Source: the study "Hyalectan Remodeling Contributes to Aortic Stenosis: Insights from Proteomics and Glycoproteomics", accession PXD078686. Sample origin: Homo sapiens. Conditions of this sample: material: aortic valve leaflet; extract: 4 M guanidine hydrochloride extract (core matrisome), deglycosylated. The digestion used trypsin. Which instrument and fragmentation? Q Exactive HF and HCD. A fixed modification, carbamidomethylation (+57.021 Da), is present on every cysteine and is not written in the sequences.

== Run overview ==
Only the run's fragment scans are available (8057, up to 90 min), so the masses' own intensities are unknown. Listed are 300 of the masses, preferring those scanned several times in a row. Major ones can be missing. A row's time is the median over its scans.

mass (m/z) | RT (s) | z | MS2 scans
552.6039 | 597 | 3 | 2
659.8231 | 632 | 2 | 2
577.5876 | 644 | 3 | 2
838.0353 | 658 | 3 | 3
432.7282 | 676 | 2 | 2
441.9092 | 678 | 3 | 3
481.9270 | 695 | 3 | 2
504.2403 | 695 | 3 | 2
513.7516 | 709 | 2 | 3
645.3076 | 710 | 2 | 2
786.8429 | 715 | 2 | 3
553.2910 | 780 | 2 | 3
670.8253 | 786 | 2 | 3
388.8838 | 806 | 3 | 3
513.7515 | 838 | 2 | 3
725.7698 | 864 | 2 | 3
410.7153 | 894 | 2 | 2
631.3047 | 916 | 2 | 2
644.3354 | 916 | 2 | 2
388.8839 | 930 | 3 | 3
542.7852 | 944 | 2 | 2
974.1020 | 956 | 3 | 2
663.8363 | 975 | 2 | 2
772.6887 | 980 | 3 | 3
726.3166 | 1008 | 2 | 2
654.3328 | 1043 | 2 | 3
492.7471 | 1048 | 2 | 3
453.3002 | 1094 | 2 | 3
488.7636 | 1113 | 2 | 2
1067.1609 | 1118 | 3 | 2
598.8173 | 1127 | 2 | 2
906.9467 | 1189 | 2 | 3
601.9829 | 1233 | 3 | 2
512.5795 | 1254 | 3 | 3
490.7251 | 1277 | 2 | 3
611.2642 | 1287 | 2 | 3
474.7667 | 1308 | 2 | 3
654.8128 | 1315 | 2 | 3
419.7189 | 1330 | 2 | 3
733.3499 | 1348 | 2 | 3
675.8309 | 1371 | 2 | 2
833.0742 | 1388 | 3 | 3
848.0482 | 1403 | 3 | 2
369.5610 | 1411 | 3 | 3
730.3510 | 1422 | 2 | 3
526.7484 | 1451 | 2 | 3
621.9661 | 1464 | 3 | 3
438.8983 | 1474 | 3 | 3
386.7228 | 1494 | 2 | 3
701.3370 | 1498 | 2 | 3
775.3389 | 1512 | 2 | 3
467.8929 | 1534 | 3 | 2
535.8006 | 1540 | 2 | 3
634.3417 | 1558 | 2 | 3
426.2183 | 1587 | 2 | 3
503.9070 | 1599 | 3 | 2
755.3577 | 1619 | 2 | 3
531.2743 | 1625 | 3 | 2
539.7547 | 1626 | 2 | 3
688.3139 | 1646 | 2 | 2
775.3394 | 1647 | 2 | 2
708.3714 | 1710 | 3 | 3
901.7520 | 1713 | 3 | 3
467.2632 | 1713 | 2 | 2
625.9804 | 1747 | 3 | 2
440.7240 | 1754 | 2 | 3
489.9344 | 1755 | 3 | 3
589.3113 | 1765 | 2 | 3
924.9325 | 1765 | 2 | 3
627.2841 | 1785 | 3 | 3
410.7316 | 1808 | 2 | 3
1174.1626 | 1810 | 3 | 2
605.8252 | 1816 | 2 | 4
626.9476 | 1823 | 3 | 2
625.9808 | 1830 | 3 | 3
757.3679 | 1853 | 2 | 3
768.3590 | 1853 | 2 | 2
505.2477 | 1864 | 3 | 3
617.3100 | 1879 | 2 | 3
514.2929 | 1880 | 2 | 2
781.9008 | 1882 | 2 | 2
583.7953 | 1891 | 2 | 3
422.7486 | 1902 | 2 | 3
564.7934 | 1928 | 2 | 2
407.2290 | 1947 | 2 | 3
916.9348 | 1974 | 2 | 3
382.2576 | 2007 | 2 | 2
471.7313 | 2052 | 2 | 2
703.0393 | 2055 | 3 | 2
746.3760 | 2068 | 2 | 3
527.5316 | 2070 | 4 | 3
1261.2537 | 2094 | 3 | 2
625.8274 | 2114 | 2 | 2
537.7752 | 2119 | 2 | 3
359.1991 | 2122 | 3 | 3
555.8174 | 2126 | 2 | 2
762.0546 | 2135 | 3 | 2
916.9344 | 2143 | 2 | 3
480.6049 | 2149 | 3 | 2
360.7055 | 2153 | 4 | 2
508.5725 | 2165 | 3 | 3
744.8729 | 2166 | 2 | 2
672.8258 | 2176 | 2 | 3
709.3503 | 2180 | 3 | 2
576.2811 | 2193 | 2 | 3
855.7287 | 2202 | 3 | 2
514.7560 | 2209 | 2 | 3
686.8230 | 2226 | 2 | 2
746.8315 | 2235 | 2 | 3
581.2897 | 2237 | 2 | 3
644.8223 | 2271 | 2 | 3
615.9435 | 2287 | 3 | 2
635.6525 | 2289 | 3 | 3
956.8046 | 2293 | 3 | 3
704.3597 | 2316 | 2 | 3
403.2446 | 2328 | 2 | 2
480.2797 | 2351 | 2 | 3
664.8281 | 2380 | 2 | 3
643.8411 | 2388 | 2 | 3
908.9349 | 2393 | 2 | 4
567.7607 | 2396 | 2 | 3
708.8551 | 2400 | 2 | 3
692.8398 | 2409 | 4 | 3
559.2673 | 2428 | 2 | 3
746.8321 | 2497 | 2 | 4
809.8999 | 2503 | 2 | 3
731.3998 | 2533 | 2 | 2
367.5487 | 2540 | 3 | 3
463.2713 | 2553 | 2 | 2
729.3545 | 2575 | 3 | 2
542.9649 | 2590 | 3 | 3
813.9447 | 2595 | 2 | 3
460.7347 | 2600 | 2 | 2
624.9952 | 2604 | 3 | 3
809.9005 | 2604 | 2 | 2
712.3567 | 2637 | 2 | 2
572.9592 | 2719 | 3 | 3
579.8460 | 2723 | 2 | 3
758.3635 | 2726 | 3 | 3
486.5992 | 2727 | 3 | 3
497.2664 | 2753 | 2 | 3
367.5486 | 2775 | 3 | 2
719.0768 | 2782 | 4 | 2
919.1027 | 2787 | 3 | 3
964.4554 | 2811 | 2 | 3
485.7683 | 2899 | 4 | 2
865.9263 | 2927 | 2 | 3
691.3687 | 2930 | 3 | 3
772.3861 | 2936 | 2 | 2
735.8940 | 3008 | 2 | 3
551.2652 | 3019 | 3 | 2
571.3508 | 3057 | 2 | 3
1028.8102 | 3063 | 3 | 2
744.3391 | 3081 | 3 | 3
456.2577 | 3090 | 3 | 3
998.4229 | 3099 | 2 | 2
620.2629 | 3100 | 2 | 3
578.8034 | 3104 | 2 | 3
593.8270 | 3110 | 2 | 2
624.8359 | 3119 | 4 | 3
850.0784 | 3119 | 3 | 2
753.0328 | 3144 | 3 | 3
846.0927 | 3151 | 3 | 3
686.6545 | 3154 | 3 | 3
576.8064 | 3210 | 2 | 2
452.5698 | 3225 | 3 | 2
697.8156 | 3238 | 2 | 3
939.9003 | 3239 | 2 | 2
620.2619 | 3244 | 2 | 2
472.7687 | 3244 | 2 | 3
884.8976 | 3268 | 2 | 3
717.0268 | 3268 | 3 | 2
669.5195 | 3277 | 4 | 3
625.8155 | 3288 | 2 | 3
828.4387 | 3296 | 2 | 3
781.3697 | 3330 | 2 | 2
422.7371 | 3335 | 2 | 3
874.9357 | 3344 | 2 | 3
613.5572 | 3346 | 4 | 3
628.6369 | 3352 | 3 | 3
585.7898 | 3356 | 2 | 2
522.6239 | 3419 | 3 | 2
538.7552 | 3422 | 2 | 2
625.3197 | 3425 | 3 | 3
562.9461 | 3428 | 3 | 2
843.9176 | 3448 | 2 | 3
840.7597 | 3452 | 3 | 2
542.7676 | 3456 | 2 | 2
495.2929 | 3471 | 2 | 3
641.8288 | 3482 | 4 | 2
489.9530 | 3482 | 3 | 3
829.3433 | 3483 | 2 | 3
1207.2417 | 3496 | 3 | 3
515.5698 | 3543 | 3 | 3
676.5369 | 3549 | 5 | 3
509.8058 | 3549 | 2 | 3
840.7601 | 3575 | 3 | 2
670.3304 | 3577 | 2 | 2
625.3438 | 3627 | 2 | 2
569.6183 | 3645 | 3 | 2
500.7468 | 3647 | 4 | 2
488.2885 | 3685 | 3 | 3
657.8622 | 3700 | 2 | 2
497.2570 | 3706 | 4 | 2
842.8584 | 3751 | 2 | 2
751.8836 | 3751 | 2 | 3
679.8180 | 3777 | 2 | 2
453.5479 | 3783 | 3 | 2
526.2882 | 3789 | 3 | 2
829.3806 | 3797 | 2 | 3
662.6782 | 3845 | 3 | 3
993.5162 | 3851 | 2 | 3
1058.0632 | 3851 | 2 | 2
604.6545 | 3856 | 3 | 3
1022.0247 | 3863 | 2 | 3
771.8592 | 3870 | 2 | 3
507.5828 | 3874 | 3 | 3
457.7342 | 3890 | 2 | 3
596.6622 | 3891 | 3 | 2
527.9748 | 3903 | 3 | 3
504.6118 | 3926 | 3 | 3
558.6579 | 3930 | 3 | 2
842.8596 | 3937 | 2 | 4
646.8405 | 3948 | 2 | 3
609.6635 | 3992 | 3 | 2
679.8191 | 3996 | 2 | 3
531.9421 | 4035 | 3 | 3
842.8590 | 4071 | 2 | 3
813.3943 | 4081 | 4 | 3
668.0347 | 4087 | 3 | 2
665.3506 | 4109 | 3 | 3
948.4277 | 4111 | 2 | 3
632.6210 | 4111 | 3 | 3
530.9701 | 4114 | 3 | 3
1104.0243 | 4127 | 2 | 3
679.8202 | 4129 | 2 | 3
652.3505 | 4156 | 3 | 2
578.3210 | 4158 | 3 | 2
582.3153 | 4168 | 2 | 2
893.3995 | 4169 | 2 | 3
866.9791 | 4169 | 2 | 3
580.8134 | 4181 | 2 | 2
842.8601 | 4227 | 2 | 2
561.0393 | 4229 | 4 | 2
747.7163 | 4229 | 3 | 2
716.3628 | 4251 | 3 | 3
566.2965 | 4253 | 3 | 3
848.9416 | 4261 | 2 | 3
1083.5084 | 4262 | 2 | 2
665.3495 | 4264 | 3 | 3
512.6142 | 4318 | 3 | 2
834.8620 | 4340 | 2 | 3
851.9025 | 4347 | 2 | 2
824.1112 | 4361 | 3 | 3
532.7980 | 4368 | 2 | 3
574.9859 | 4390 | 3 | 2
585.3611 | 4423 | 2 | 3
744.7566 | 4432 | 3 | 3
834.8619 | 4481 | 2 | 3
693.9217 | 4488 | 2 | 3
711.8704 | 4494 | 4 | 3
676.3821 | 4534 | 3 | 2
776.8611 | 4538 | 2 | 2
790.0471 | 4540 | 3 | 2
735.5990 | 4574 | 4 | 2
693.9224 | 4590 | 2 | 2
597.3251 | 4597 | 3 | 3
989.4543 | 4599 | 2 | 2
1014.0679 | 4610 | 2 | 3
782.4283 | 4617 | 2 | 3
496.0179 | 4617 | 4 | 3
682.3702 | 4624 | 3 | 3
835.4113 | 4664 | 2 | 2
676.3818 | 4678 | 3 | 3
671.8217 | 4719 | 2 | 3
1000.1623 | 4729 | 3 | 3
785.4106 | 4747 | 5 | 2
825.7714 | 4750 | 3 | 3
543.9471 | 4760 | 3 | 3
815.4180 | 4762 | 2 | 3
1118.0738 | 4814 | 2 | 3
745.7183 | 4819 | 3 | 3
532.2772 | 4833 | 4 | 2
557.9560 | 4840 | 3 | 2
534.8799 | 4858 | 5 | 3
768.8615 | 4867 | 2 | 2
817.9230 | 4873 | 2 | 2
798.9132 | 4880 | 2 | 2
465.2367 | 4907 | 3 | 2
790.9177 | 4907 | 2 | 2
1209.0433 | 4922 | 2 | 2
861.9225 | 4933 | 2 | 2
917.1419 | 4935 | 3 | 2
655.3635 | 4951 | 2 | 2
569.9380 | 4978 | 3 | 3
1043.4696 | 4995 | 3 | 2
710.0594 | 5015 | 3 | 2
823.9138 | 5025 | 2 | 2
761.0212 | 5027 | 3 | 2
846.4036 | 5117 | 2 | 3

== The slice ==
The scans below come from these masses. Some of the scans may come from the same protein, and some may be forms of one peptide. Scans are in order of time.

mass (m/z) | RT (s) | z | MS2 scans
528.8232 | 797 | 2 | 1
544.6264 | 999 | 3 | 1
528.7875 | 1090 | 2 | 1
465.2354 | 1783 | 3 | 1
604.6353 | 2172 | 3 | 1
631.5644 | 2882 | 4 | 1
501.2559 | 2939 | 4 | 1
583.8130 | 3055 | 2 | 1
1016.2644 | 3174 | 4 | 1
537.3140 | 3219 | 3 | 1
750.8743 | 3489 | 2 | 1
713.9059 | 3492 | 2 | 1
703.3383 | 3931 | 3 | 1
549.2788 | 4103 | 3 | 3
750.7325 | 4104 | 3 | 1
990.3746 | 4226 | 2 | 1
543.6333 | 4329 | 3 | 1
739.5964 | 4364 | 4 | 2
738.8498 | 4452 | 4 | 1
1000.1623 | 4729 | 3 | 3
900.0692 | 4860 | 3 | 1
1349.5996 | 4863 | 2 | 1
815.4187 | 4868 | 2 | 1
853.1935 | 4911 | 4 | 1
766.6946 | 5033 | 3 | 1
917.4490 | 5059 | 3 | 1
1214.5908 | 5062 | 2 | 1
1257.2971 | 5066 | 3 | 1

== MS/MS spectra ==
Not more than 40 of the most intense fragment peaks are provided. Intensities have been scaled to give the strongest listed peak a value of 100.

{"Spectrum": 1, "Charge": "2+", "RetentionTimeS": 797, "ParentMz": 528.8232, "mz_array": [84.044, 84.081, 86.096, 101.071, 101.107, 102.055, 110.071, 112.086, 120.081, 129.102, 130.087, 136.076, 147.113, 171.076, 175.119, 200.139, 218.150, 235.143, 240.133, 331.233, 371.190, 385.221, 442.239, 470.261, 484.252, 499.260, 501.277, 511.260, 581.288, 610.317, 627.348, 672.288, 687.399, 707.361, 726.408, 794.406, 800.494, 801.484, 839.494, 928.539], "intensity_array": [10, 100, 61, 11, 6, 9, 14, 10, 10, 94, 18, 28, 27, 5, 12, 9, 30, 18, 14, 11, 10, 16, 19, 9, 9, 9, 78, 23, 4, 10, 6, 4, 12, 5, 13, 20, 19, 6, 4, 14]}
Candidate peptides: {"KNAELAVIAK": 0.99}
Source protein: Peripheral-type benzodiazepine receptor-associated protein 1 (TSPOAP1, O95153)
Labelled peaks: 147.113 (y1), 218.150 (y2), 331.233 (y3), 928.539 (y9), 627.348 (b6), 726.408 (b7), 839.494 (b8), 129.102 (y1-H2O), 130.087 (y1-NH3), 200.139 (y2-H2O), 610.317 (b6-NH3), 101.107 (a1), 84.044 (immonium E-H2O), 84.081 (immonium K-NH3), 86.096 (immonium L/I), 102.055 (immonium E)

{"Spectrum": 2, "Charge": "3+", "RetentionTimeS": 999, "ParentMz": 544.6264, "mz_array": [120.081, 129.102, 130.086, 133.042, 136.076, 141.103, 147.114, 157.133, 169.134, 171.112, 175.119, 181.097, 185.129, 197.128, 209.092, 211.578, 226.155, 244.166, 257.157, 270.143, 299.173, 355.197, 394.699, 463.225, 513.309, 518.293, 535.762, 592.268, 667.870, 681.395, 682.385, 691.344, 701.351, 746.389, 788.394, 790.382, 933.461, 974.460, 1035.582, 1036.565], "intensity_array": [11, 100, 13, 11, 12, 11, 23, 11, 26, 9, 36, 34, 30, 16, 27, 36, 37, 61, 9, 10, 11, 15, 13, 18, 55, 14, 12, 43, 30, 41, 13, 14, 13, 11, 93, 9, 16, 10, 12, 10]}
Candidate peptides: {"EPAPTTPKEPAPTAPK": 0.90}
Source protein: Proteoglycan 4 (PRG4, Q92954)
Labelled peaks: 147.114 (y1), 244.166 (y2), 513.309 (y5), 257.157 (y5^2+), 681.395 (y7), 1035.582 (y10), 518.293 (y10^2+), 667.870 (y13^2+), 129.102 (y1-H2O), 130.086 (y1-NH3), 226.155 (y2-H2O), 209.092 (b2-H2O), 933.461 (b9-H2O), 270.143 (a3), 355.197 (internal-PKE)

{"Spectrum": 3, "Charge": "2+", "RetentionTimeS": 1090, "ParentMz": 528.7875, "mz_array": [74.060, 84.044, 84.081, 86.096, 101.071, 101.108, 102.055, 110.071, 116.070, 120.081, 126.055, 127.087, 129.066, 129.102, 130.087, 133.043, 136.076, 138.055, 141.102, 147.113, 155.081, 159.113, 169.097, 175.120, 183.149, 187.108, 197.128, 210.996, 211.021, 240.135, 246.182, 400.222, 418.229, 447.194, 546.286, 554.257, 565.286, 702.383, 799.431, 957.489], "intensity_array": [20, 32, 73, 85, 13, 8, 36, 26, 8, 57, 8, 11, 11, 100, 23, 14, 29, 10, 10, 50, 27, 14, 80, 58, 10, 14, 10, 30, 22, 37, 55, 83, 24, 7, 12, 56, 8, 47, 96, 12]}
Candidate peptides: {"VSAPGVQGDVK": 0.99}
Source protein: Neuroblast differentiation-associated protein AHNAK (AHNAK, Q09666)
Labelled peaks: 147.113 (y1), 246.182 (y2), 418.229 (y4), 546.286 (y5), 702.383 (y7), 799.431 (y8), 400.222 (y8^2+), 957.489 (y10), 187.108 (b2), 129.102 (y1-H2O), 130.087 (y1-NH3), 169.097 (b2-H2O), 240.135 (b3-H2O), 159.113 (a2), 127.087 (internal-PG-CO), 155.081 (internal-PG), 554.257 (internal-PGVQGD), 84.044 (immonium Q-NH3), 84.081 (immonium K-NH3), 101.071 (immonium Q), 101.108 (immonium K)

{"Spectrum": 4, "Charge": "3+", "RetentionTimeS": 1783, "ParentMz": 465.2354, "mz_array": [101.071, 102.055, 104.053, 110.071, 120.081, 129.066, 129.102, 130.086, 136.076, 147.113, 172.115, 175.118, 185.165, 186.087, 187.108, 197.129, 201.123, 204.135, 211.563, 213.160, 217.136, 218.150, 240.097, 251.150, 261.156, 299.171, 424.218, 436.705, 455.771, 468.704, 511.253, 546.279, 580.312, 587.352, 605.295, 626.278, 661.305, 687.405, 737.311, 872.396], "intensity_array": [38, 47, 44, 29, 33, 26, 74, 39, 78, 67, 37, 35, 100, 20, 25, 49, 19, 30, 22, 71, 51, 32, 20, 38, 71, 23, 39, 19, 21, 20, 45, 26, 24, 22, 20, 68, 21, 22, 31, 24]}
Candidate peptides: {"IVLGQEQDSYGGK": 0.99}
Source protein: Serum amyloid P-component (APCS, P02743)
Labelled peaks: 147.113 (y1), 204.135 (y2), 261.156 (y3), 424.218 (y4), 511.253 (y5), 626.278 (y6), 213.160 (b2), 129.102 (y1-H2O), 130.086 (y1-NH3), 187.108 (y2-NH3), 737.311 (y7-NH3), 185.165 (a2), 186.087 (internal-GQ), 299.171 (internal-LGQ), 101.071 (immonium Q), 102.055 (immonium E), 136.076 (immonium Y)

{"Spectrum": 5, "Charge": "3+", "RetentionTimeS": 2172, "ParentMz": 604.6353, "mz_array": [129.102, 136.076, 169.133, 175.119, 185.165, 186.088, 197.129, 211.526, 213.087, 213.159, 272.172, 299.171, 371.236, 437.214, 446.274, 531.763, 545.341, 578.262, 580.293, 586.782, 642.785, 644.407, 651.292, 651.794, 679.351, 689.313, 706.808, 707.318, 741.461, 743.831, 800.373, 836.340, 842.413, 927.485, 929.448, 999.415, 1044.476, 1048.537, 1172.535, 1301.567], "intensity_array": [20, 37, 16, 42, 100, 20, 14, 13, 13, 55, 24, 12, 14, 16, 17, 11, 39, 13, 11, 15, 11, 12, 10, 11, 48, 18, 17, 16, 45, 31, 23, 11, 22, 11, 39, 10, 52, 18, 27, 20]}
Compared with scan 4, the neutral mass is about 418.20 Da heavier. Recurring here: that scan's b2. Shifted by that mass: that scan's y3 to 679.351 (y6 here), y4 to 842.413 (y7 here), y5 to 929.448 (y8 here), y6 to 1044.476 (y9 here).
Candidate peptides: {"IVLGQEQDSYGGKFDR": 0.99}
Source protein: Serum amyloid P-component (APCS, P02743)
Labelled peaks: 175.119 (y1), 437.214 (y3), 679.351 (y6), 842.413 (y7), 929.448 (y8), 1044.476 (y9), 1172.535 (y10), 1301.567 (y11), 651.292 (y11^2+), 743.831 (y13^2+), 800.373 (y14^2+), 213.159 (b2), 578.262 (y10-NH3^2+), 706.808 (y12-NH3^2+), 185.165 (a2), 186.088 (internal-GQ), 299.171 (internal-LGQ), 136.076 (immonium Y), 651.794 (y11^2+ 13C)

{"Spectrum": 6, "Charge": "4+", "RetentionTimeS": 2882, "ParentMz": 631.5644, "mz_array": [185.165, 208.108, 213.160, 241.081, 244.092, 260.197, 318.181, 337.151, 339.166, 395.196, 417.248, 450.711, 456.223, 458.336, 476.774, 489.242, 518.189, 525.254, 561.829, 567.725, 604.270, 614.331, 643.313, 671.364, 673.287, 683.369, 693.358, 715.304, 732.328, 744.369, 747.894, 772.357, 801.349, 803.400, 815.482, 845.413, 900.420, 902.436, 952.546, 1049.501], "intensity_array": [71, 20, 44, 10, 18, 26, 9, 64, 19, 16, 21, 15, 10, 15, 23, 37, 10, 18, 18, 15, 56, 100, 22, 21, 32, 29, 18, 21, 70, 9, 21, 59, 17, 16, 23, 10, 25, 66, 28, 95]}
Candidate peptides: {"VGDRNTEQEEGGEAVHEVEVVIK": 0.90}
Source protein: Coagulation factor X (F10, P00742)
Labelled peaks: 260.197 (y2), 458.336 (y4), 815.482 (y7), 952.546 (y8), 476.774 (y8^2+), 318.181 (y8^3+), 561.829 (y10^2+), 683.369 (y13^2+), 747.894 (y14^2+), 643.313 (b6), 772.357 (b7), 900.420 (b8), 450.711 (b8^2+), 803.400 (y15-H2O^2+), 244.092 (internal-EGG)

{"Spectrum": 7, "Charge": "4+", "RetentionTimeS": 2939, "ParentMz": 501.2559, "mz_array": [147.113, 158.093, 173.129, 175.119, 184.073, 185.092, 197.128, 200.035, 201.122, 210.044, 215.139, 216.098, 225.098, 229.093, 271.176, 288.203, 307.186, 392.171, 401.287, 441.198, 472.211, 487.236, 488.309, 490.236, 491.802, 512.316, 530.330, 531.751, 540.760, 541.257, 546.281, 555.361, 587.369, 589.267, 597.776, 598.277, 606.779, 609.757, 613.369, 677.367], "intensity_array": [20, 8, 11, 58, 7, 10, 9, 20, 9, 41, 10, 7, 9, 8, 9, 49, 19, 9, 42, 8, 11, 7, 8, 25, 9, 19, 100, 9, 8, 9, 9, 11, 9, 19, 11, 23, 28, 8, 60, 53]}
Candidate peptides: {"NNKDSHSLTTNIM(+15.99)EILR": 0.99}
Source protein: Fibrinogen alpha chain (FGA, P02671)
Labelled peaks: 175.119 (y1), 288.203 (y2), 401.287 (y3), 530.330 (y4), 677.367 (y5), 229.093 (b2), 472.211 (b4), 392.171 (b7^2+), 606.779 (b11^2+), 158.093 (y1-NH3), 271.176 (y2-NH3), 512.316 (y4-H2O), 613.369 (y5-CH4SO), 490.236 (b9-H2O^2+), 540.760 (b10-H2O^2+), 541.257 (b10-NH3^2+), 597.776 (b11-H2O^2+), 598.277 (b11-NH3^2+), 173.129 (internal-SL-CO), 197.128 (internal-LT-H2O), 201.122 (internal-SL), 215.139 (internal-LT), 216.098 (internal-TN), 225.098 (internal-SH)

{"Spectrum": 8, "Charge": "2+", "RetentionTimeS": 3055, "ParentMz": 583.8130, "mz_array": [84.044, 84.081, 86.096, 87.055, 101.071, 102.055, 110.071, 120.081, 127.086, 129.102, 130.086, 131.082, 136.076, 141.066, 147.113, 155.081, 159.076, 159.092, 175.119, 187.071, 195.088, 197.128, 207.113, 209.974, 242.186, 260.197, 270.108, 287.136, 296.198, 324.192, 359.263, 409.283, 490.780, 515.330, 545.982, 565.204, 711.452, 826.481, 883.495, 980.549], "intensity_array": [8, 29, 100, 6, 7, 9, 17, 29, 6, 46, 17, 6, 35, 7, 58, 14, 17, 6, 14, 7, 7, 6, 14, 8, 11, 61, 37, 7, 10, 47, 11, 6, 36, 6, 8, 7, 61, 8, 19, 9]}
Candidate peptides: {"GEPGDPVNLLR": 0.99}
Source protein: Ficolin-3 (FCN3, O75636)
Labelled peaks: 175.119 (y1), 515.330 (y4), 711.452 (y6), 826.481 (y7), 883.495 (y8), 980.549 (y9), 490.780 (y9^2+), 187.071 (b2), 159.076 (a2), 270.108 (internal-PGD), 84.044 (immonium E-H2O), 86.096 (immonium L/I), 87.055 (immonium N), 102.055 (immonium E)

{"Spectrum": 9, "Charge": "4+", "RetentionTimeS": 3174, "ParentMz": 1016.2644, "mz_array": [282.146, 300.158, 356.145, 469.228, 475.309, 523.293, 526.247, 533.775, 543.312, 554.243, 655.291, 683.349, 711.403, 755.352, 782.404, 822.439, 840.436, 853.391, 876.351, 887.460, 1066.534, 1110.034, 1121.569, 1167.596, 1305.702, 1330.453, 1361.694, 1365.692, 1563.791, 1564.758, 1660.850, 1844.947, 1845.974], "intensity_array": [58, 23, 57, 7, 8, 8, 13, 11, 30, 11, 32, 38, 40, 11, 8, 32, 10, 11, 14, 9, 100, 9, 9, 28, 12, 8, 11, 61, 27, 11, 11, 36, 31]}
Candidate peptides: {"LAPTTPEKPAPTTPEELAPTTPEEPTPTTPEEPAPTTPK": 0.90}
Source protein: Proteoglycan 4 (PRG4, Q92954)
Labelled peaks: 543.312 (y5), 711.403 (y7), 840.436 (y8), 1066.534 (y10), 533.775 (y10^2+), 1167.596 (y11), 1365.692 (y13), 683.349 (y13^2+), 1563.791 (y15), 782.404 (y15^2+), 1305.702 (b13), 1660.850 (b16), 887.460 (b17^2+), 1844.947 (b18), 822.439 (y8-H2O), 282.146 (internal-PTT-H2O), 300.158 (internal-PTT), 356.145 (internal-PEE), 469.228 (internal-PEEL), 526.247 (internal-PTTPE), 554.243 (internal-PEEPT), 655.291 (internal-PTTPEE)

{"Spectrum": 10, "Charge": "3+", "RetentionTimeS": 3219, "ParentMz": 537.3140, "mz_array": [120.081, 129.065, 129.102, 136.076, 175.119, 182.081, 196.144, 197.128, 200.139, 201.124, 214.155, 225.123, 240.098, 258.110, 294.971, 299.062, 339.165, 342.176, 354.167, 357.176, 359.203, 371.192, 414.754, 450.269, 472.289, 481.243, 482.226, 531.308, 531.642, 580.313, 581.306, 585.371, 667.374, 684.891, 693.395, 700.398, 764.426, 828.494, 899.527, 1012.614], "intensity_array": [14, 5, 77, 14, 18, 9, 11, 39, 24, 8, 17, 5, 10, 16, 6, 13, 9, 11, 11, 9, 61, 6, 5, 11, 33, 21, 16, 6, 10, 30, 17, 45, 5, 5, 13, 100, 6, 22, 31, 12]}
Candidate peptides: {"QLEQVIAKDLLPSR": 0.99}
Source protein: Fibrinogen alpha chain (FGA, P02671)
Labelled peaks: 175.119 (y1), 359.203 (y3), 472.289 (y4), 585.371 (y5), 700.398 (y6), 828.494 (y7), 414.754 (y7^2+), 899.527 (y8), 450.269 (y8^2+), 1012.614 (y9), 684.891 (y12^2+), 371.192 (b3), 342.176 (y3-NH3), 225.123 (b2-NH3), 354.167 (b3-NH3), 481.243 (b4-H2O), 482.226 (b4-NH3), 580.313 (b5-H2O), 693.395 (b6-H2O), 764.426 (b7-H2O), 214.155 (a2), 531.308 (prec-H2O^3+), 531.642 (prec-NH3^3+), 200.139 (internal-AK), 240.098 (internal-EQ-H2O), 258.110 (internal-EQ), 339.165 (internal-EQV-H2O), 357.176 (internal-EQV)

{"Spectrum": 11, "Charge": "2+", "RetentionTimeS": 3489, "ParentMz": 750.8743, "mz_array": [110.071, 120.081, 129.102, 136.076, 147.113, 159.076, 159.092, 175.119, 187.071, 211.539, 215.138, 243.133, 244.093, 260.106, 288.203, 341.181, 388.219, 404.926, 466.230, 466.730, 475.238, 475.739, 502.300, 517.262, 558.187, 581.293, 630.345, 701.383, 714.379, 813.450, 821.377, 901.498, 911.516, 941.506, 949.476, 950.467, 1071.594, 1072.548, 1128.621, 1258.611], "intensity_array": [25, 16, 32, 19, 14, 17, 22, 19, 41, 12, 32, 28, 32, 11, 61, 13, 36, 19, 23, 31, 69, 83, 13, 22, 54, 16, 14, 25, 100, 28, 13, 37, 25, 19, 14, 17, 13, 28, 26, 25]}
Candidate peptides: {"IEGEMQVPDVDIR": 0.99}
Source protein: Neuroblast differentiation-associated protein AHNAK (AHNAK, Q09666)
Labelled peaks: 175.119 (y1), 288.203 (y2), 502.300 (y4), 714.379 (y6), 813.450 (y7), 941.506 (y8), 1072.548 (y9), 1258.611 (y11), 243.133 (b2), 215.138 (a2)

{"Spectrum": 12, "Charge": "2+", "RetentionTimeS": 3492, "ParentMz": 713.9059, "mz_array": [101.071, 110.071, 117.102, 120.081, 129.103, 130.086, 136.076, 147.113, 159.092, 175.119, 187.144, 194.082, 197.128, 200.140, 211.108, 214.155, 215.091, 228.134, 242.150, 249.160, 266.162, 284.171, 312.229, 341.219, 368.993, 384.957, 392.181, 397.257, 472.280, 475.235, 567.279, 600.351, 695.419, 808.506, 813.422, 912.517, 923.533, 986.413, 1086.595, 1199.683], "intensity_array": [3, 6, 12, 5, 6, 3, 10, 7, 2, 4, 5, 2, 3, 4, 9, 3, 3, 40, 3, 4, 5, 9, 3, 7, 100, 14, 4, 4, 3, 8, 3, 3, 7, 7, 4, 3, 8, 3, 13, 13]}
Candidate peptides: {"VQLYDLGLQIHK": 0.99}
Source protein: Lipopolysaccharide-binding protein (LBP, P18428)
Labelled peaks: 147.113 (y1), 284.171 (y2), 397.257 (y3), 695.419 (y6), 808.506 (y7), 923.533 (y8), 1086.595 (y9), 1199.683 (y10), 228.134 (b2), 341.219 (b3), 129.103 (y1-H2O), 130.086 (y1-NH3), 266.162 (y2-H2O), 211.108 (b2-NH3), 200.140 (a2), 214.155 (internal-QL-CO), 242.150 (internal-QL), 392.181 (internal-LYD), 101.071 (immonium Q), 110.071 (immonium H), 136.076 (immonium Y)

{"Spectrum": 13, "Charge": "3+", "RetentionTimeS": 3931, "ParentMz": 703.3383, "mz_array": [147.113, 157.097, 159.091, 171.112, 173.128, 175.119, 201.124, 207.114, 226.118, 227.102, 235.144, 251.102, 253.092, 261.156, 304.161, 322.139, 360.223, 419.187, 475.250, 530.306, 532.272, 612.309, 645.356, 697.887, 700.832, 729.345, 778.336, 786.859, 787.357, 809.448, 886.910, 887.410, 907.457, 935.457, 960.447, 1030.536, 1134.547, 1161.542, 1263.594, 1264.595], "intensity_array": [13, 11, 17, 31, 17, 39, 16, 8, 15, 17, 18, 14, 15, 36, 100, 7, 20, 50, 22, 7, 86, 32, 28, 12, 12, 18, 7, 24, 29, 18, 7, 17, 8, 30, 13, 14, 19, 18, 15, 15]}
Candidate peptides: not identified

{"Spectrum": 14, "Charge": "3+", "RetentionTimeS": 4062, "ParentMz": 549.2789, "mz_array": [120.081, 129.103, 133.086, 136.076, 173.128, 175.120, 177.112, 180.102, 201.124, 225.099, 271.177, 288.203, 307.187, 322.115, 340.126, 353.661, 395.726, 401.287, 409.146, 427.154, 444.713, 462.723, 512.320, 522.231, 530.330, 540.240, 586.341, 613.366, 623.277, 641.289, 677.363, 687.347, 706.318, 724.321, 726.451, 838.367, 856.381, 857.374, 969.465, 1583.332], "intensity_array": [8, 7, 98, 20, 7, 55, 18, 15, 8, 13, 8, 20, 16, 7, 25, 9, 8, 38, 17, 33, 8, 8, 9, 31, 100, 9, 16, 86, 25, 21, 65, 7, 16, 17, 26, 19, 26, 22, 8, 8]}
Compared with scan 7, the neutral mass is about 356.18 Da lighter. Recurring here: that scan's y1, y2, y3, y4 and y5.
Candidate peptides: {"DSHSLTTNIM(+15.99)EILR": 0.99}
Source protein: Fibrinogen alpha chain (FGA, P02671)
Labelled peaks: 175.120 (y1), 288.203 (y2), 401.287 (y3), 530.330 (y4), 677.363 (y5), 395.726 (y6^2+), 340.126 (b3), 427.154 (b4), 540.240 (b5), 641.289 (b6), 856.381 (b8), 969.465 (b9), 623.277 (b11^2+), 271.177 (y2-NH3), 512.320 (y4-H2O), 613.366 (y5-CH4SO), 726.451 (y6-CH4SO), 322.115 (b3-H2O), 409.146 (b4-H2O), 522.231 (b5-H2O), 724.321 (b7-H2O), 838.367 (b8-H2O), 173.128 (internal-SL-CO), 201.124 (internal-SL), 225.099 (internal-SH)

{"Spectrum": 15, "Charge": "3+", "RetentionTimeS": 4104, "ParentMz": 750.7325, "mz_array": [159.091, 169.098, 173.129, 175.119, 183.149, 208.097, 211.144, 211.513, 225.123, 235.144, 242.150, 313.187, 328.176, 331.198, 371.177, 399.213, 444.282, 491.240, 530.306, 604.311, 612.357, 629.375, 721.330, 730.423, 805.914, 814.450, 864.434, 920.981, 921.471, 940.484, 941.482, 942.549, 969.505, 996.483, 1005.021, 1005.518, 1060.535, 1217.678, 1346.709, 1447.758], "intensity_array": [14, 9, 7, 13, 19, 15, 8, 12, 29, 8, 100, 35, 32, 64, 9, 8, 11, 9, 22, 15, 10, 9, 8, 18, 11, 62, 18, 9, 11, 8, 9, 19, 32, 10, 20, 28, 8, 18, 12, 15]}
Candidate peptides: {"LQAPLNYTEFQKPICLPSK at M+3": 0.65, "LQAPLN(+0.98)YTEFQKPICLPSK at M+2": 0.35}
The extra dalton could be deamidation or an isotope peak.
Source protein: Plasma kallikrein (KLKB1, P03952)
Labelled peaks (best match): 331.198 (y3), 444.282 (y4), 604.311 (y5), 814.450 (y7), 942.549 (y8), 1217.678 (y10), 1346.709 (y11), 1447.758 (y12), 805.914 (y13^2+), 242.150 (b2), 313.187 (b3), 399.213 (y7-NH3^2+), 225.123 (b2-NH3), 169.098 (internal-AP), 183.149 (internal-PL-CO), 211.144 (internal-PL), 371.177 (internal-PIC)

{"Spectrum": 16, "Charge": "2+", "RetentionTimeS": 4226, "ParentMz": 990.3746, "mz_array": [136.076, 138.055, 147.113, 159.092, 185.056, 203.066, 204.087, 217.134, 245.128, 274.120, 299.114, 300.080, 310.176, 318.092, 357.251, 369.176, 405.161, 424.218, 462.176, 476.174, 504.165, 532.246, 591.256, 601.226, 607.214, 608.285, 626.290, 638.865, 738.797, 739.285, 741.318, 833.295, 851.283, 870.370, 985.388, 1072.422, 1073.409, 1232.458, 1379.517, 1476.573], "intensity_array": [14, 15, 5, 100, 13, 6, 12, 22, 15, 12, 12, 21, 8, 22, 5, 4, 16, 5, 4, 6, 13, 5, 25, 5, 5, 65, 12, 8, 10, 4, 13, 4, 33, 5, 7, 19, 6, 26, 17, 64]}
Candidate peptides: {"DSDWPFCSDEDW(+15.99)NYK": 0.90}
Source protein: Fibrinogen alpha chain (FGA, P02671)
Labelled peaks: 147.113 (y1), 310.176 (y2), 424.218 (y3), 626.290 (y4), 741.318 (y5), 870.370 (y6), 985.388 (y7), 1072.422 (y8), 1232.458 (y9), 1379.517 (y10), 1476.573 (y11), 738.797 (y11^2+), 203.066 (b2), 318.092 (b3), 504.165 (b4), 601.226 (b5), 608.285 (y4-H2O), 185.056 (b2-H2O), 300.080 (b3-H2O), 476.174 (a4), 217.134 (internal-PF-CO), 245.128 (internal-PF), 405.161 (internal-PFC), 607.214 (internal-PFCSD), 136.076 (immonium Y), 159.092 (immonium W)

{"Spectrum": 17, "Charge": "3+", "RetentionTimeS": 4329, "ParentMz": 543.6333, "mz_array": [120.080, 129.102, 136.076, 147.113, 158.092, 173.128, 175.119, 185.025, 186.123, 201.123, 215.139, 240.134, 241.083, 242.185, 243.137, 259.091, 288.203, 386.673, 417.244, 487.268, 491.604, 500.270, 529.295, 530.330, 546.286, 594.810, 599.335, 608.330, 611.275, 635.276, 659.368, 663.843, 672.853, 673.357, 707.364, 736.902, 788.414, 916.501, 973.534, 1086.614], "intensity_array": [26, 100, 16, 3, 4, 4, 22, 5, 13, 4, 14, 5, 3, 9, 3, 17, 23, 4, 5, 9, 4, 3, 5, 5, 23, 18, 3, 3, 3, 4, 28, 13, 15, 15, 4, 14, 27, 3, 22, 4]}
Candidate peptides: {"KWDILGKSLEFHR": 0.99}
Source protein: Probable guanine nucleotide exchange factor MCF2L2 (MCF2L2, Q86YR7)
Labelled peaks: 175.119 (y1), 788.414 (y6), 916.501 (y7), 973.534 (y8), 487.268 (y8^2+), 1086.614 (y9), 158.092 (b2^2+), 659.368 (b11^2+), 120.080 (immonium F)

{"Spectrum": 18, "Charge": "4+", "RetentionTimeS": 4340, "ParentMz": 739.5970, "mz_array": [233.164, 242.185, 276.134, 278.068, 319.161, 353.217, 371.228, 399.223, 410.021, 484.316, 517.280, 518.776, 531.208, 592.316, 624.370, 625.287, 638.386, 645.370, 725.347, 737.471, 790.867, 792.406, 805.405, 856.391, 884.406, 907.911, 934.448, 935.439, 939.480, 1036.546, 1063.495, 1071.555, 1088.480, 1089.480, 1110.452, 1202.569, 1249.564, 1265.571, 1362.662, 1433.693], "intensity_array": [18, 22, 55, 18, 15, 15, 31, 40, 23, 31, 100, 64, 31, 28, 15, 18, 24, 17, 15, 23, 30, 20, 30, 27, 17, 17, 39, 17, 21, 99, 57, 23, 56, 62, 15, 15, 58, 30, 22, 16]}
Candidate peptides: {"LKELPGVCN(+0.98)ETMM(+15.99)ALWEECKPCLK at M+2": 0.70, "LKELPGVCNETMM(+15.99)ALWEECKPCLK at M+3": 0.20}
The extra dalton could be deamidation or an isotope peak.
Source protein: Clusterin (CLU, P10909)
Labelled peaks (best match): 517.280 (y4), 645.370 (y5), 805.405 (y6), 934.448 (y7), 1063.495 (y8), 1249.564 (y9), 625.287 (y9^2+), 1362.662 (y10), 1433.693 (y11), 790.867 (y12^2+), 856.391 (y13^2+), 242.185 (b2), 371.228 (b3), 484.316 (b4), 638.386 (b6), 353.217 (b3-H2O)

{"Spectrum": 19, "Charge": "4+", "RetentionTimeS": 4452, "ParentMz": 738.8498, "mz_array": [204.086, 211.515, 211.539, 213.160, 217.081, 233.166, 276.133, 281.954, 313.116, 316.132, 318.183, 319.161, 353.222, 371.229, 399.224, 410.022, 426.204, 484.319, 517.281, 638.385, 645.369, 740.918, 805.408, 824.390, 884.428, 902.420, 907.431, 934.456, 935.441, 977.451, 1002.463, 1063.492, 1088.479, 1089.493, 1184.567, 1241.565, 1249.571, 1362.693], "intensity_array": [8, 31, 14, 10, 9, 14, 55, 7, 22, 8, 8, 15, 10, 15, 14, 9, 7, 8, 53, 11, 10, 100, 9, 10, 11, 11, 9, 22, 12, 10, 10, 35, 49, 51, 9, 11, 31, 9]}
Candidate peptides: {"LKELPGVCNETMM(+15.99)ALWEECKPCLK": 0.45, "LKELPGVCNETM(+15.99)MALWEECKPCLK": 0.45}
The fragments leave the site open.
Source protein: Clusterin (CLU, P10909)
Labelled peaks (best match): 517.281 (y4), 645.369 (y5), 805.408 (y6), 934.456 (y7), 1063.492 (y8), 1249.571 (y9), 371.229 (b3), 484.319 (b4), 638.385 (b6), 353.222 (b3-H2O)

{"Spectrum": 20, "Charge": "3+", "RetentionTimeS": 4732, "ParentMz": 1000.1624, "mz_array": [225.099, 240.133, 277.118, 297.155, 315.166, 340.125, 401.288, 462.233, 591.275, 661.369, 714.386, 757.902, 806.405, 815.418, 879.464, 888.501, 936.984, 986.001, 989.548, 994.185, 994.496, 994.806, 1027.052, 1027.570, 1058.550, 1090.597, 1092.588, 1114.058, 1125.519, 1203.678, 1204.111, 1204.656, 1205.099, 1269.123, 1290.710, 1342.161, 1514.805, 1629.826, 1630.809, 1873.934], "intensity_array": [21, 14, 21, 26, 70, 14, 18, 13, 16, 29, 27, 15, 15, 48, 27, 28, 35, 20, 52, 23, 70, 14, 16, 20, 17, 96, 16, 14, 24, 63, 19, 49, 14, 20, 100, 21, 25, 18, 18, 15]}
Candidate peptides: {"NSLFEYQKN(+0.98)NKDSHSLTTNIMEILR at M+2": 0.40, "NSLFEYQKNN(+0.98)KDSHSLTTNIMEILR at M+2": 0.35, "NSLFEYQ(+0.98)KNNKDSHSLTTNIMEILR at M+2": 0.05}
Source protein: Fibrinogen alpha chain (FGA, P02671)
Labelled peaks (best match): 401.288 (y3), 661.369 (y5), 888.501 (y7), 989.548 (y8), 1090.597 (y9), 1203.678 (y10), 1290.710 (y11), 714.386 (y12^2+), 1514.805 (y13), 757.902 (y13^2+), 1629.826 (y14), 815.418 (y14^2+), 879.464 (y15^2+), 315.166 (b3), 462.233 (b4), 591.275 (b5), 1125.519 (b9), 806.405 (y14-H2O^2+), 297.155 (b3-H2O), 225.099 (internal-SH), 277.118 (internal-FE), 340.125 (internal-DSH)

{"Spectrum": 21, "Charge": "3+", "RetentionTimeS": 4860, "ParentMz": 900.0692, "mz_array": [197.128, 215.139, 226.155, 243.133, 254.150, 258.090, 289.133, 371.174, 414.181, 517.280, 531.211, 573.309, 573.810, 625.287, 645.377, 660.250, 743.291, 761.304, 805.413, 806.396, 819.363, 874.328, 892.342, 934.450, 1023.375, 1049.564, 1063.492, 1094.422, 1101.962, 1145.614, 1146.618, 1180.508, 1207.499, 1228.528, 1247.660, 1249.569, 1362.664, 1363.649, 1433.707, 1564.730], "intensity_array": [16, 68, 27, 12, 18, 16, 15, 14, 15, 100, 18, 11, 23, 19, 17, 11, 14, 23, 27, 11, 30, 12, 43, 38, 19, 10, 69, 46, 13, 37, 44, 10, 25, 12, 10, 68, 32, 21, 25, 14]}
Candidate peptides: {"ELPGVCN(+0.98)ETMMALWEECKPCLK at M+2": 0.70, "ELPGVCNETMMALWEECKPCLK at M+3": 0.20}
The extra dalton could be deamidation or an isotope peak.
Source protein: Clusterin (CLU, P10909)
Labelled peaks (best match): 517.280 (y4), 645.377 (y5), 805.413 (y6), 934.450 (y7), 1063.492 (y8), 1249.569 (y9), 625.287 (y9^2+), 1362.664 (y10), 1433.707 (y11), 1564.730 (y12), 243.133 (b2), 215.139 (a2), 226.155 (internal-KP), 254.150 (internal-PGV), 258.090 (internal-PC), 289.133 (internal-CK), 371.174 (internal-PCL), 414.181 (internal-PGVC)

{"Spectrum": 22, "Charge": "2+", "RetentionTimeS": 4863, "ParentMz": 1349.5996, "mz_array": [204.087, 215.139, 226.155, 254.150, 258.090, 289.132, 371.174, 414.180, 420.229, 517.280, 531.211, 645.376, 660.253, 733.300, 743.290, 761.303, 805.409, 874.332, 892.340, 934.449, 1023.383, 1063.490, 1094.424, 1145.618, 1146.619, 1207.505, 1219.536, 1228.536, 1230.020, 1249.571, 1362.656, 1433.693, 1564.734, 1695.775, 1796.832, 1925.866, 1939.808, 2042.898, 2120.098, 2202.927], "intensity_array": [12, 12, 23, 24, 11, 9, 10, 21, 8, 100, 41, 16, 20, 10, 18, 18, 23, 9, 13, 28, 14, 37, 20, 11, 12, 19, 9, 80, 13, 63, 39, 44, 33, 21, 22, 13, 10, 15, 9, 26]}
Candidate peptides: {"ELPGVCN(+0.98)ETMMALWEECKPCLK at M+2": 0.80, "ELPGVCNETMMALWEECKPCLK at M+3": 0.10}
The extra dalton could be deamidation or an isotope peak.
Source protein: Clusterin (CLU, P10909)
Labelled peaks (best match): 420.229 (y3), 517.280 (y4), 645.376 (y5), 805.409 (y6), 934.449 (y7), 1063.490 (y8), 1249.571 (y9), 1362.656 (y10), 1433.693 (y11), 1564.734 (y12), 1695.775 (y13), 1796.832 (y14), 1925.866 (y15), 215.139 (a2), 226.155 (internal-KP), 254.150 (internal-PGV), 258.090 (internal-PC), 289.132 (internal-CK), 371.174 (internal-PCL), 414.180 (internal-PGVC)

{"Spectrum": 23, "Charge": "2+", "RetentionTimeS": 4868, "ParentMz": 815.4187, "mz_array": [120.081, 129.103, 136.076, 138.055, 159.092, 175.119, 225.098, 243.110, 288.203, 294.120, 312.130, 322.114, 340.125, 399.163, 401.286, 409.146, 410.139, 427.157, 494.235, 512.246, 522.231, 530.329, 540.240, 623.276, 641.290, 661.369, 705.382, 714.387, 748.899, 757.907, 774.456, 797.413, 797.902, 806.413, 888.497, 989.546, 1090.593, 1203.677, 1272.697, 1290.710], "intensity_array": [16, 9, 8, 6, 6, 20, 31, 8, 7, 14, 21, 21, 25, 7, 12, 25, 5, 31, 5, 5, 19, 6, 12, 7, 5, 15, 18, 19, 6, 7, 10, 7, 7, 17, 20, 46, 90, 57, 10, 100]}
Compared with scan 14, the neutral mass is about 15.99 Da lighter. Shared peaks include that scan's b3, b4, b5, b6, y1, y2, y3 and y4. Moved by the same mass: scan 14's y5 to 661.369.
Candidate peptides: {"DSHSLTTNIMEILR": 0.99}
Source protein: Fibrinogen alpha chain (FGA, P02671)
Labelled peaks: 175.119 (y1), 288.203 (y2), 401.286 (y3), 530.329 (y4), 661.369 (y5), 774.456 (y6), 888.497 (y7), 989.546 (y8), 1090.593 (y9), 1203.677 (y10), 1290.710 (y11), 714.387 (y12^2+), 757.907 (y13^2+), 340.125 (b3), 427.157 (b4), 540.240 (b5), 641.290 (b6), 1272.697 (y11-H2O), 705.382 (y12-H2O^2+), 748.899 (y13-H2O^2+), 322.114 (b3-H2O), 409.146 (b4-H2O), 522.231 (b5-H2O), 623.276 (b6-H2O), 312.130 (a3), 399.163 (a4), 512.246 (a5), 806.413 (prec-H2O^2+), 225.098 (internal-SH)

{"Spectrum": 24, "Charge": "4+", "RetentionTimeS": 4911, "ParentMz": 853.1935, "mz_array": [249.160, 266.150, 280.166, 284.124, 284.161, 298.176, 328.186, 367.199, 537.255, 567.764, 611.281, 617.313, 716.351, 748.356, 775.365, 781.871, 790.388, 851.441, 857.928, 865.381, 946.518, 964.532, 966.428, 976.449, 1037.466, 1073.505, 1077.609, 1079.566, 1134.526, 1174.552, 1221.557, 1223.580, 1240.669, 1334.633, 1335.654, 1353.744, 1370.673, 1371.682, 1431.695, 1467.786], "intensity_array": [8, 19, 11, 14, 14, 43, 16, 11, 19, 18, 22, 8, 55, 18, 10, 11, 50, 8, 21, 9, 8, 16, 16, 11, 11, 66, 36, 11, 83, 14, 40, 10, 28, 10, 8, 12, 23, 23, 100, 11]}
Candidate peptides: {"SQGLNLHTLLYLGGVEPSVPLSPATN(+0.98)MSAHFR at M+2": 0.50, "SQGLNLHTLLYLGGVEPSVPLSPATNMSAHFR at M+3": 0.35}
The extra dalton could be deamidation or an isotope peak.
Source protein: Basement membrane-specific heparan sulfate proteoglycan core protein (HSPG2, P98160)
Labelled peaks (best match): 617.313 (y5), 748.356 (y6), 851.441 (b8), 964.532 (b9), 1077.609 (b10), 1240.669 (b11), 1353.744 (b12), 1467.786 (b14), 946.518 (b9-H2O)

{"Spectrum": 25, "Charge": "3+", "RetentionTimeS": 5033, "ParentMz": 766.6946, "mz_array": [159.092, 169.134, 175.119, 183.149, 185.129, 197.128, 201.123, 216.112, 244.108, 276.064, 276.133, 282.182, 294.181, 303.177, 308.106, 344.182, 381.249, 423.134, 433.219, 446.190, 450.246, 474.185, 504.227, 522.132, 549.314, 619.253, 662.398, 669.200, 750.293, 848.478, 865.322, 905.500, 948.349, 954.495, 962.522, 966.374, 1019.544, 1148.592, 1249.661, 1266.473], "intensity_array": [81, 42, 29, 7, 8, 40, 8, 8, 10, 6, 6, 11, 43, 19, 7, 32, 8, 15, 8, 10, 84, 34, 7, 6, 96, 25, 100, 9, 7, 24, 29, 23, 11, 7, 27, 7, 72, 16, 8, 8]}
Candidate peptides: {"ALPVFCDMDTEGGGWLVFQR": 0.99}
Source protein: Ficolin-3 (FCN3, O75636)
Labelled peaks: 175.119 (y1), 303.177 (y2), 450.246 (y3), 549.314 (y4), 662.398 (y5), 848.478 (y6), 905.500 (y7), 962.522 (y8), 1019.544 (y9), 1148.592 (y10), 185.129 (b2), 282.182 (b3), 381.249 (b4), 433.219 (y3-NH3), 169.134 (internal-PV-CO), 197.128 (internal-PV), 216.112 (internal-GW-CO), 244.108 (internal-GW), 276.064 (internal-CD), 276.133 (internal-FQ), 308.106 (internal-FC), 423.134 (internal-FCD), 504.227 (internal-PVFC), 522.132 (internal-CDMD), 619.253 (internal-PVFCD), 750.293 (internal-PVFCDM), 159.092 (immonium W)

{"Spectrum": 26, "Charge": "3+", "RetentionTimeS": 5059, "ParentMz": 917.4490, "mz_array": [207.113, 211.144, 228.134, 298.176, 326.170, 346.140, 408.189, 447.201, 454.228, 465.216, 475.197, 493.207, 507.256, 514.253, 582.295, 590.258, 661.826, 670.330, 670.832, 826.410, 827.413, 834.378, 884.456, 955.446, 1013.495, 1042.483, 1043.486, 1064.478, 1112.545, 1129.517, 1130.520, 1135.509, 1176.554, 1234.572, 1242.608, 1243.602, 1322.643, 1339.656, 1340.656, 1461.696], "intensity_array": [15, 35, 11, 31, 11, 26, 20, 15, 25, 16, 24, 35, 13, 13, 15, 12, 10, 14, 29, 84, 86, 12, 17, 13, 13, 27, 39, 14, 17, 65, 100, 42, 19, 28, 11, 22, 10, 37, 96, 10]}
Candidate peptides: {"DFGTHYITEAVLGGIYEYTLVM(+15.99)NK": 0.90}
Source protein: Complement component C8 beta chain (C8B, P07358)
Labelled peaks: 408.189 (y3), 507.256 (y4), 884.456 (y7), 1013.495 (y8), 1176.554 (y9), 834.378 (b7), 1064.478 (b9), 1135.509 (b10), 1234.572 (b11), 1461.696 (b14)

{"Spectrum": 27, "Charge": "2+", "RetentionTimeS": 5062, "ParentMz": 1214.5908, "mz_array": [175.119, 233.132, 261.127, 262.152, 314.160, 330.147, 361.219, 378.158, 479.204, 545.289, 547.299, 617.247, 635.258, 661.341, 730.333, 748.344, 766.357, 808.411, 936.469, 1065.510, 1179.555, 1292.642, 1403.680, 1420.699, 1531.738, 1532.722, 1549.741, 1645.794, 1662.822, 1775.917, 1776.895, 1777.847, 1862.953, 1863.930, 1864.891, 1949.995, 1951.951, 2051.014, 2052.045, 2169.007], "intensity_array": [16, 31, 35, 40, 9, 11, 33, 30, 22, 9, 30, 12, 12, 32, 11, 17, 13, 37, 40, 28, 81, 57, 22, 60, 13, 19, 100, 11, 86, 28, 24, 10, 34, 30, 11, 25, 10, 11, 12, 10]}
Candidate peptides: {"M(+15.99)LN(+0.98)TSSLLEQLNEQFNWVSR at M+2": 0.60, "M(+15.99)LNTSSLLEQLNEQFNWVSR at M+3": 0.30}
The extra dalton could be deamidation or an isotope peak.
Source protein: Clusterin (CLU, P10909)
Labelled peaks (best match): 175.119 (y1), 262.152 (y2), 361.219 (y3), 547.299 (y4), 661.341 (y5), 808.411 (y6), 936.469 (y7), 1065.510 (y8), 1179.555 (y9), 1292.642 (y10), 1420.699 (y11), 1549.741 (y12), 1662.822 (y13), 1775.917 (y14), 1862.953 (y15), 2051.014 (y17), 261.127 (b2), 1403.680 (y11-NH3), 1531.738 (y12-H2O), 1532.722 (y12-NH3), 1645.794 (y13-NH3), 233.132 (a2)

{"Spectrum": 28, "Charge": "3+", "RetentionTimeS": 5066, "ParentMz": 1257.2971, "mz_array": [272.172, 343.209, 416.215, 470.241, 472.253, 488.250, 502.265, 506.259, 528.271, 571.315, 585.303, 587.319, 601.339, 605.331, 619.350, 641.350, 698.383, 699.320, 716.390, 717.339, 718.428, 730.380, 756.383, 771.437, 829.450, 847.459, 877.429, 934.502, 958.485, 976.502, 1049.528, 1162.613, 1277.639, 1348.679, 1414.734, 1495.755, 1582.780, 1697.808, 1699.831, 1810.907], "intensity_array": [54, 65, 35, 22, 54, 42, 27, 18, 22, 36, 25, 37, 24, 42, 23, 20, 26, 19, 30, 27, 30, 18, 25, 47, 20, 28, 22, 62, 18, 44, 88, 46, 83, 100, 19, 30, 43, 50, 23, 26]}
Candidate peptides: {"SVSSDLQPYLQTLPVTTEIDSFADIDYSLVEAPR": 0.90}
Source protein: Lipopolysaccharide-binding protein (LBP, P18428)
Labelled peaks: 272.172 (y2), 343.209 (y3), 472.253 (y4), 771.437 (y7), 934.502 (y8), 1049.528 (y9), 1162.613 (y10), 1277.639 (y11), 1348.679 (y12), 1495.755 (y13), 1582.780 (y14), 1697.808 (y15), 717.339 (b7), 1414.734 (b13-H2O), 502.265 (internal-LQPY), 506.259 (internal-YLQT), 528.271 (internal-PVTTE), 641.350 (internal-PVTTEI)

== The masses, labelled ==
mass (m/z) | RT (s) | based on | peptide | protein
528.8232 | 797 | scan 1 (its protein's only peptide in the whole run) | KNAELAVIAK | TSPOAP1 (rests on one peptide)
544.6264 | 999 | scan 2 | EPAPTTPKEPAPTAPK | PRG4
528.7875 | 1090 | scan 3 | VSAPGVQGDVK | AHNAK
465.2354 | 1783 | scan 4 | IVLGQEQDSYGGK | APCS
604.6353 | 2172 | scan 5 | IVLGQEQDSYGGKFDR | APCS
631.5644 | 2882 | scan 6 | VGDRNTEQEEGGEAVHEVEVVIK | F10
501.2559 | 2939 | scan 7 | NNKDSHSLTTNIM(+15.99)EILR | FGA
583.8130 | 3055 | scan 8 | GEPGDPVNLLR | FCN3
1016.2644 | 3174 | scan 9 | LAPTTPEKPAPTTPEELAPTTPEEPTPTTPEEPAPTTPK | PRG4
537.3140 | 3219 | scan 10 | QLEQVIAKDLLPSR | FGA
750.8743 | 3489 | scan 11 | IEGEMQVPDVDIR | AHNAK
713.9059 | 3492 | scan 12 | VQLYDLGLQIHK | LBP
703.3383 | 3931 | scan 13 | not assigned | -
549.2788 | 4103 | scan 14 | DSHSLTTNIM(+15.99)EILR | FGA
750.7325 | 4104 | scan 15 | LQAPLNYTEFQKPICLPSK at M+3 (uncertain) | KLKB1
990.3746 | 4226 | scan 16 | DSDWPFCSDEDW(+15.99)NYK | FGA
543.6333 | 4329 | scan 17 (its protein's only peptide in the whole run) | KWDILGKSLEFHR | MCF2L2 (rests on one peptide)
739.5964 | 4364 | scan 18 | LKELPGVCN(+0.98)ETMM(+15.99)ALWEECKPCLK at M+2 (uncertain) | CLU
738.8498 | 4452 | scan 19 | LKELPGVCNETMM(+15.99)ALWEECKPCLK (site uncertain) | CLU
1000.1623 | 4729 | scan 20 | NSLFEYQKN(+0.98)NKDSHSLTTNIMEILR at M+2 (uncertain) | FGA
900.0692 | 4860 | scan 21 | ELPGVCN(+0.98)ETMMALWEECKPCLK at M+2 (uncertain) | CLU
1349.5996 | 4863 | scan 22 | ELPGVCN(+0.98)ETMMALWEECKPCLK at M+2 (uncertain) | CLU
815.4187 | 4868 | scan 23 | DSHSLTTNIMEILR | FGA
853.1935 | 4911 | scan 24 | SQGLNLHTLLYLGGVEPSVPLSPATN(+0.98)MSAHFR at M+2 (uncertain) | HSPG2
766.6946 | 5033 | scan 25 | ALPVFCDMDTEGGGWLVFQR | FCN3
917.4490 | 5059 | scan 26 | DFGTHYITEAVLGGIYEYTLVM(+15.99)NK | C8B
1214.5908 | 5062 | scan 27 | M(+15.99)LN(+0.98)TSSLLEQLNEQFNWVSR at M+2 (uncertain) | CLU
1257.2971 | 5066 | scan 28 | SVSSDLQPYLQTLPVTTEIDSFADIDYSLVEAPR | LBP

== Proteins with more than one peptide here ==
- Scans 2 and 9: 2 peptides of Proteoglycan 4 (PRG4, Q92954). These scans cover residues 473-488 and 632-670 of its 1404 residues.
- Scans 3 and 11: 2 peptides of Neuroblast differentiation-associated protein AHNAK (AHNAK, Q09666). These scans cover residues 520-530 and 1092-1104 of its 5890 residues.
- Scans 4 and 5: 2 peptides of Serum amyloid P-component (APCS, P02743). These scans cover residues 150-165 of its 223 residues.
- Scans 7, 10, 14, 16, 20 and 23: 5 peptides of Fibrinogen alpha chain (FGA, P02671). These scans cover residues 49-63, 90-114 and 203-216 of its 866 residues.
- Scans 8 and 25: 2 peptides of Ficolin-3 (FCN3, O75636). These scans cover residues 75-85 and 116-135 of its 299 residues.
- Scans 12 and 28: 2 peptides of Lipopolysaccharide-binding protein (LBP, P18428). These scans cover residues 204-237 and 456-467 of its 481 residues.
- Scans 18, 19, 21, 22 and 27: 3 peptides of Clusterin (CLU, P10909). These scans cover residues 95-118 and 352-371 of its 449 residues.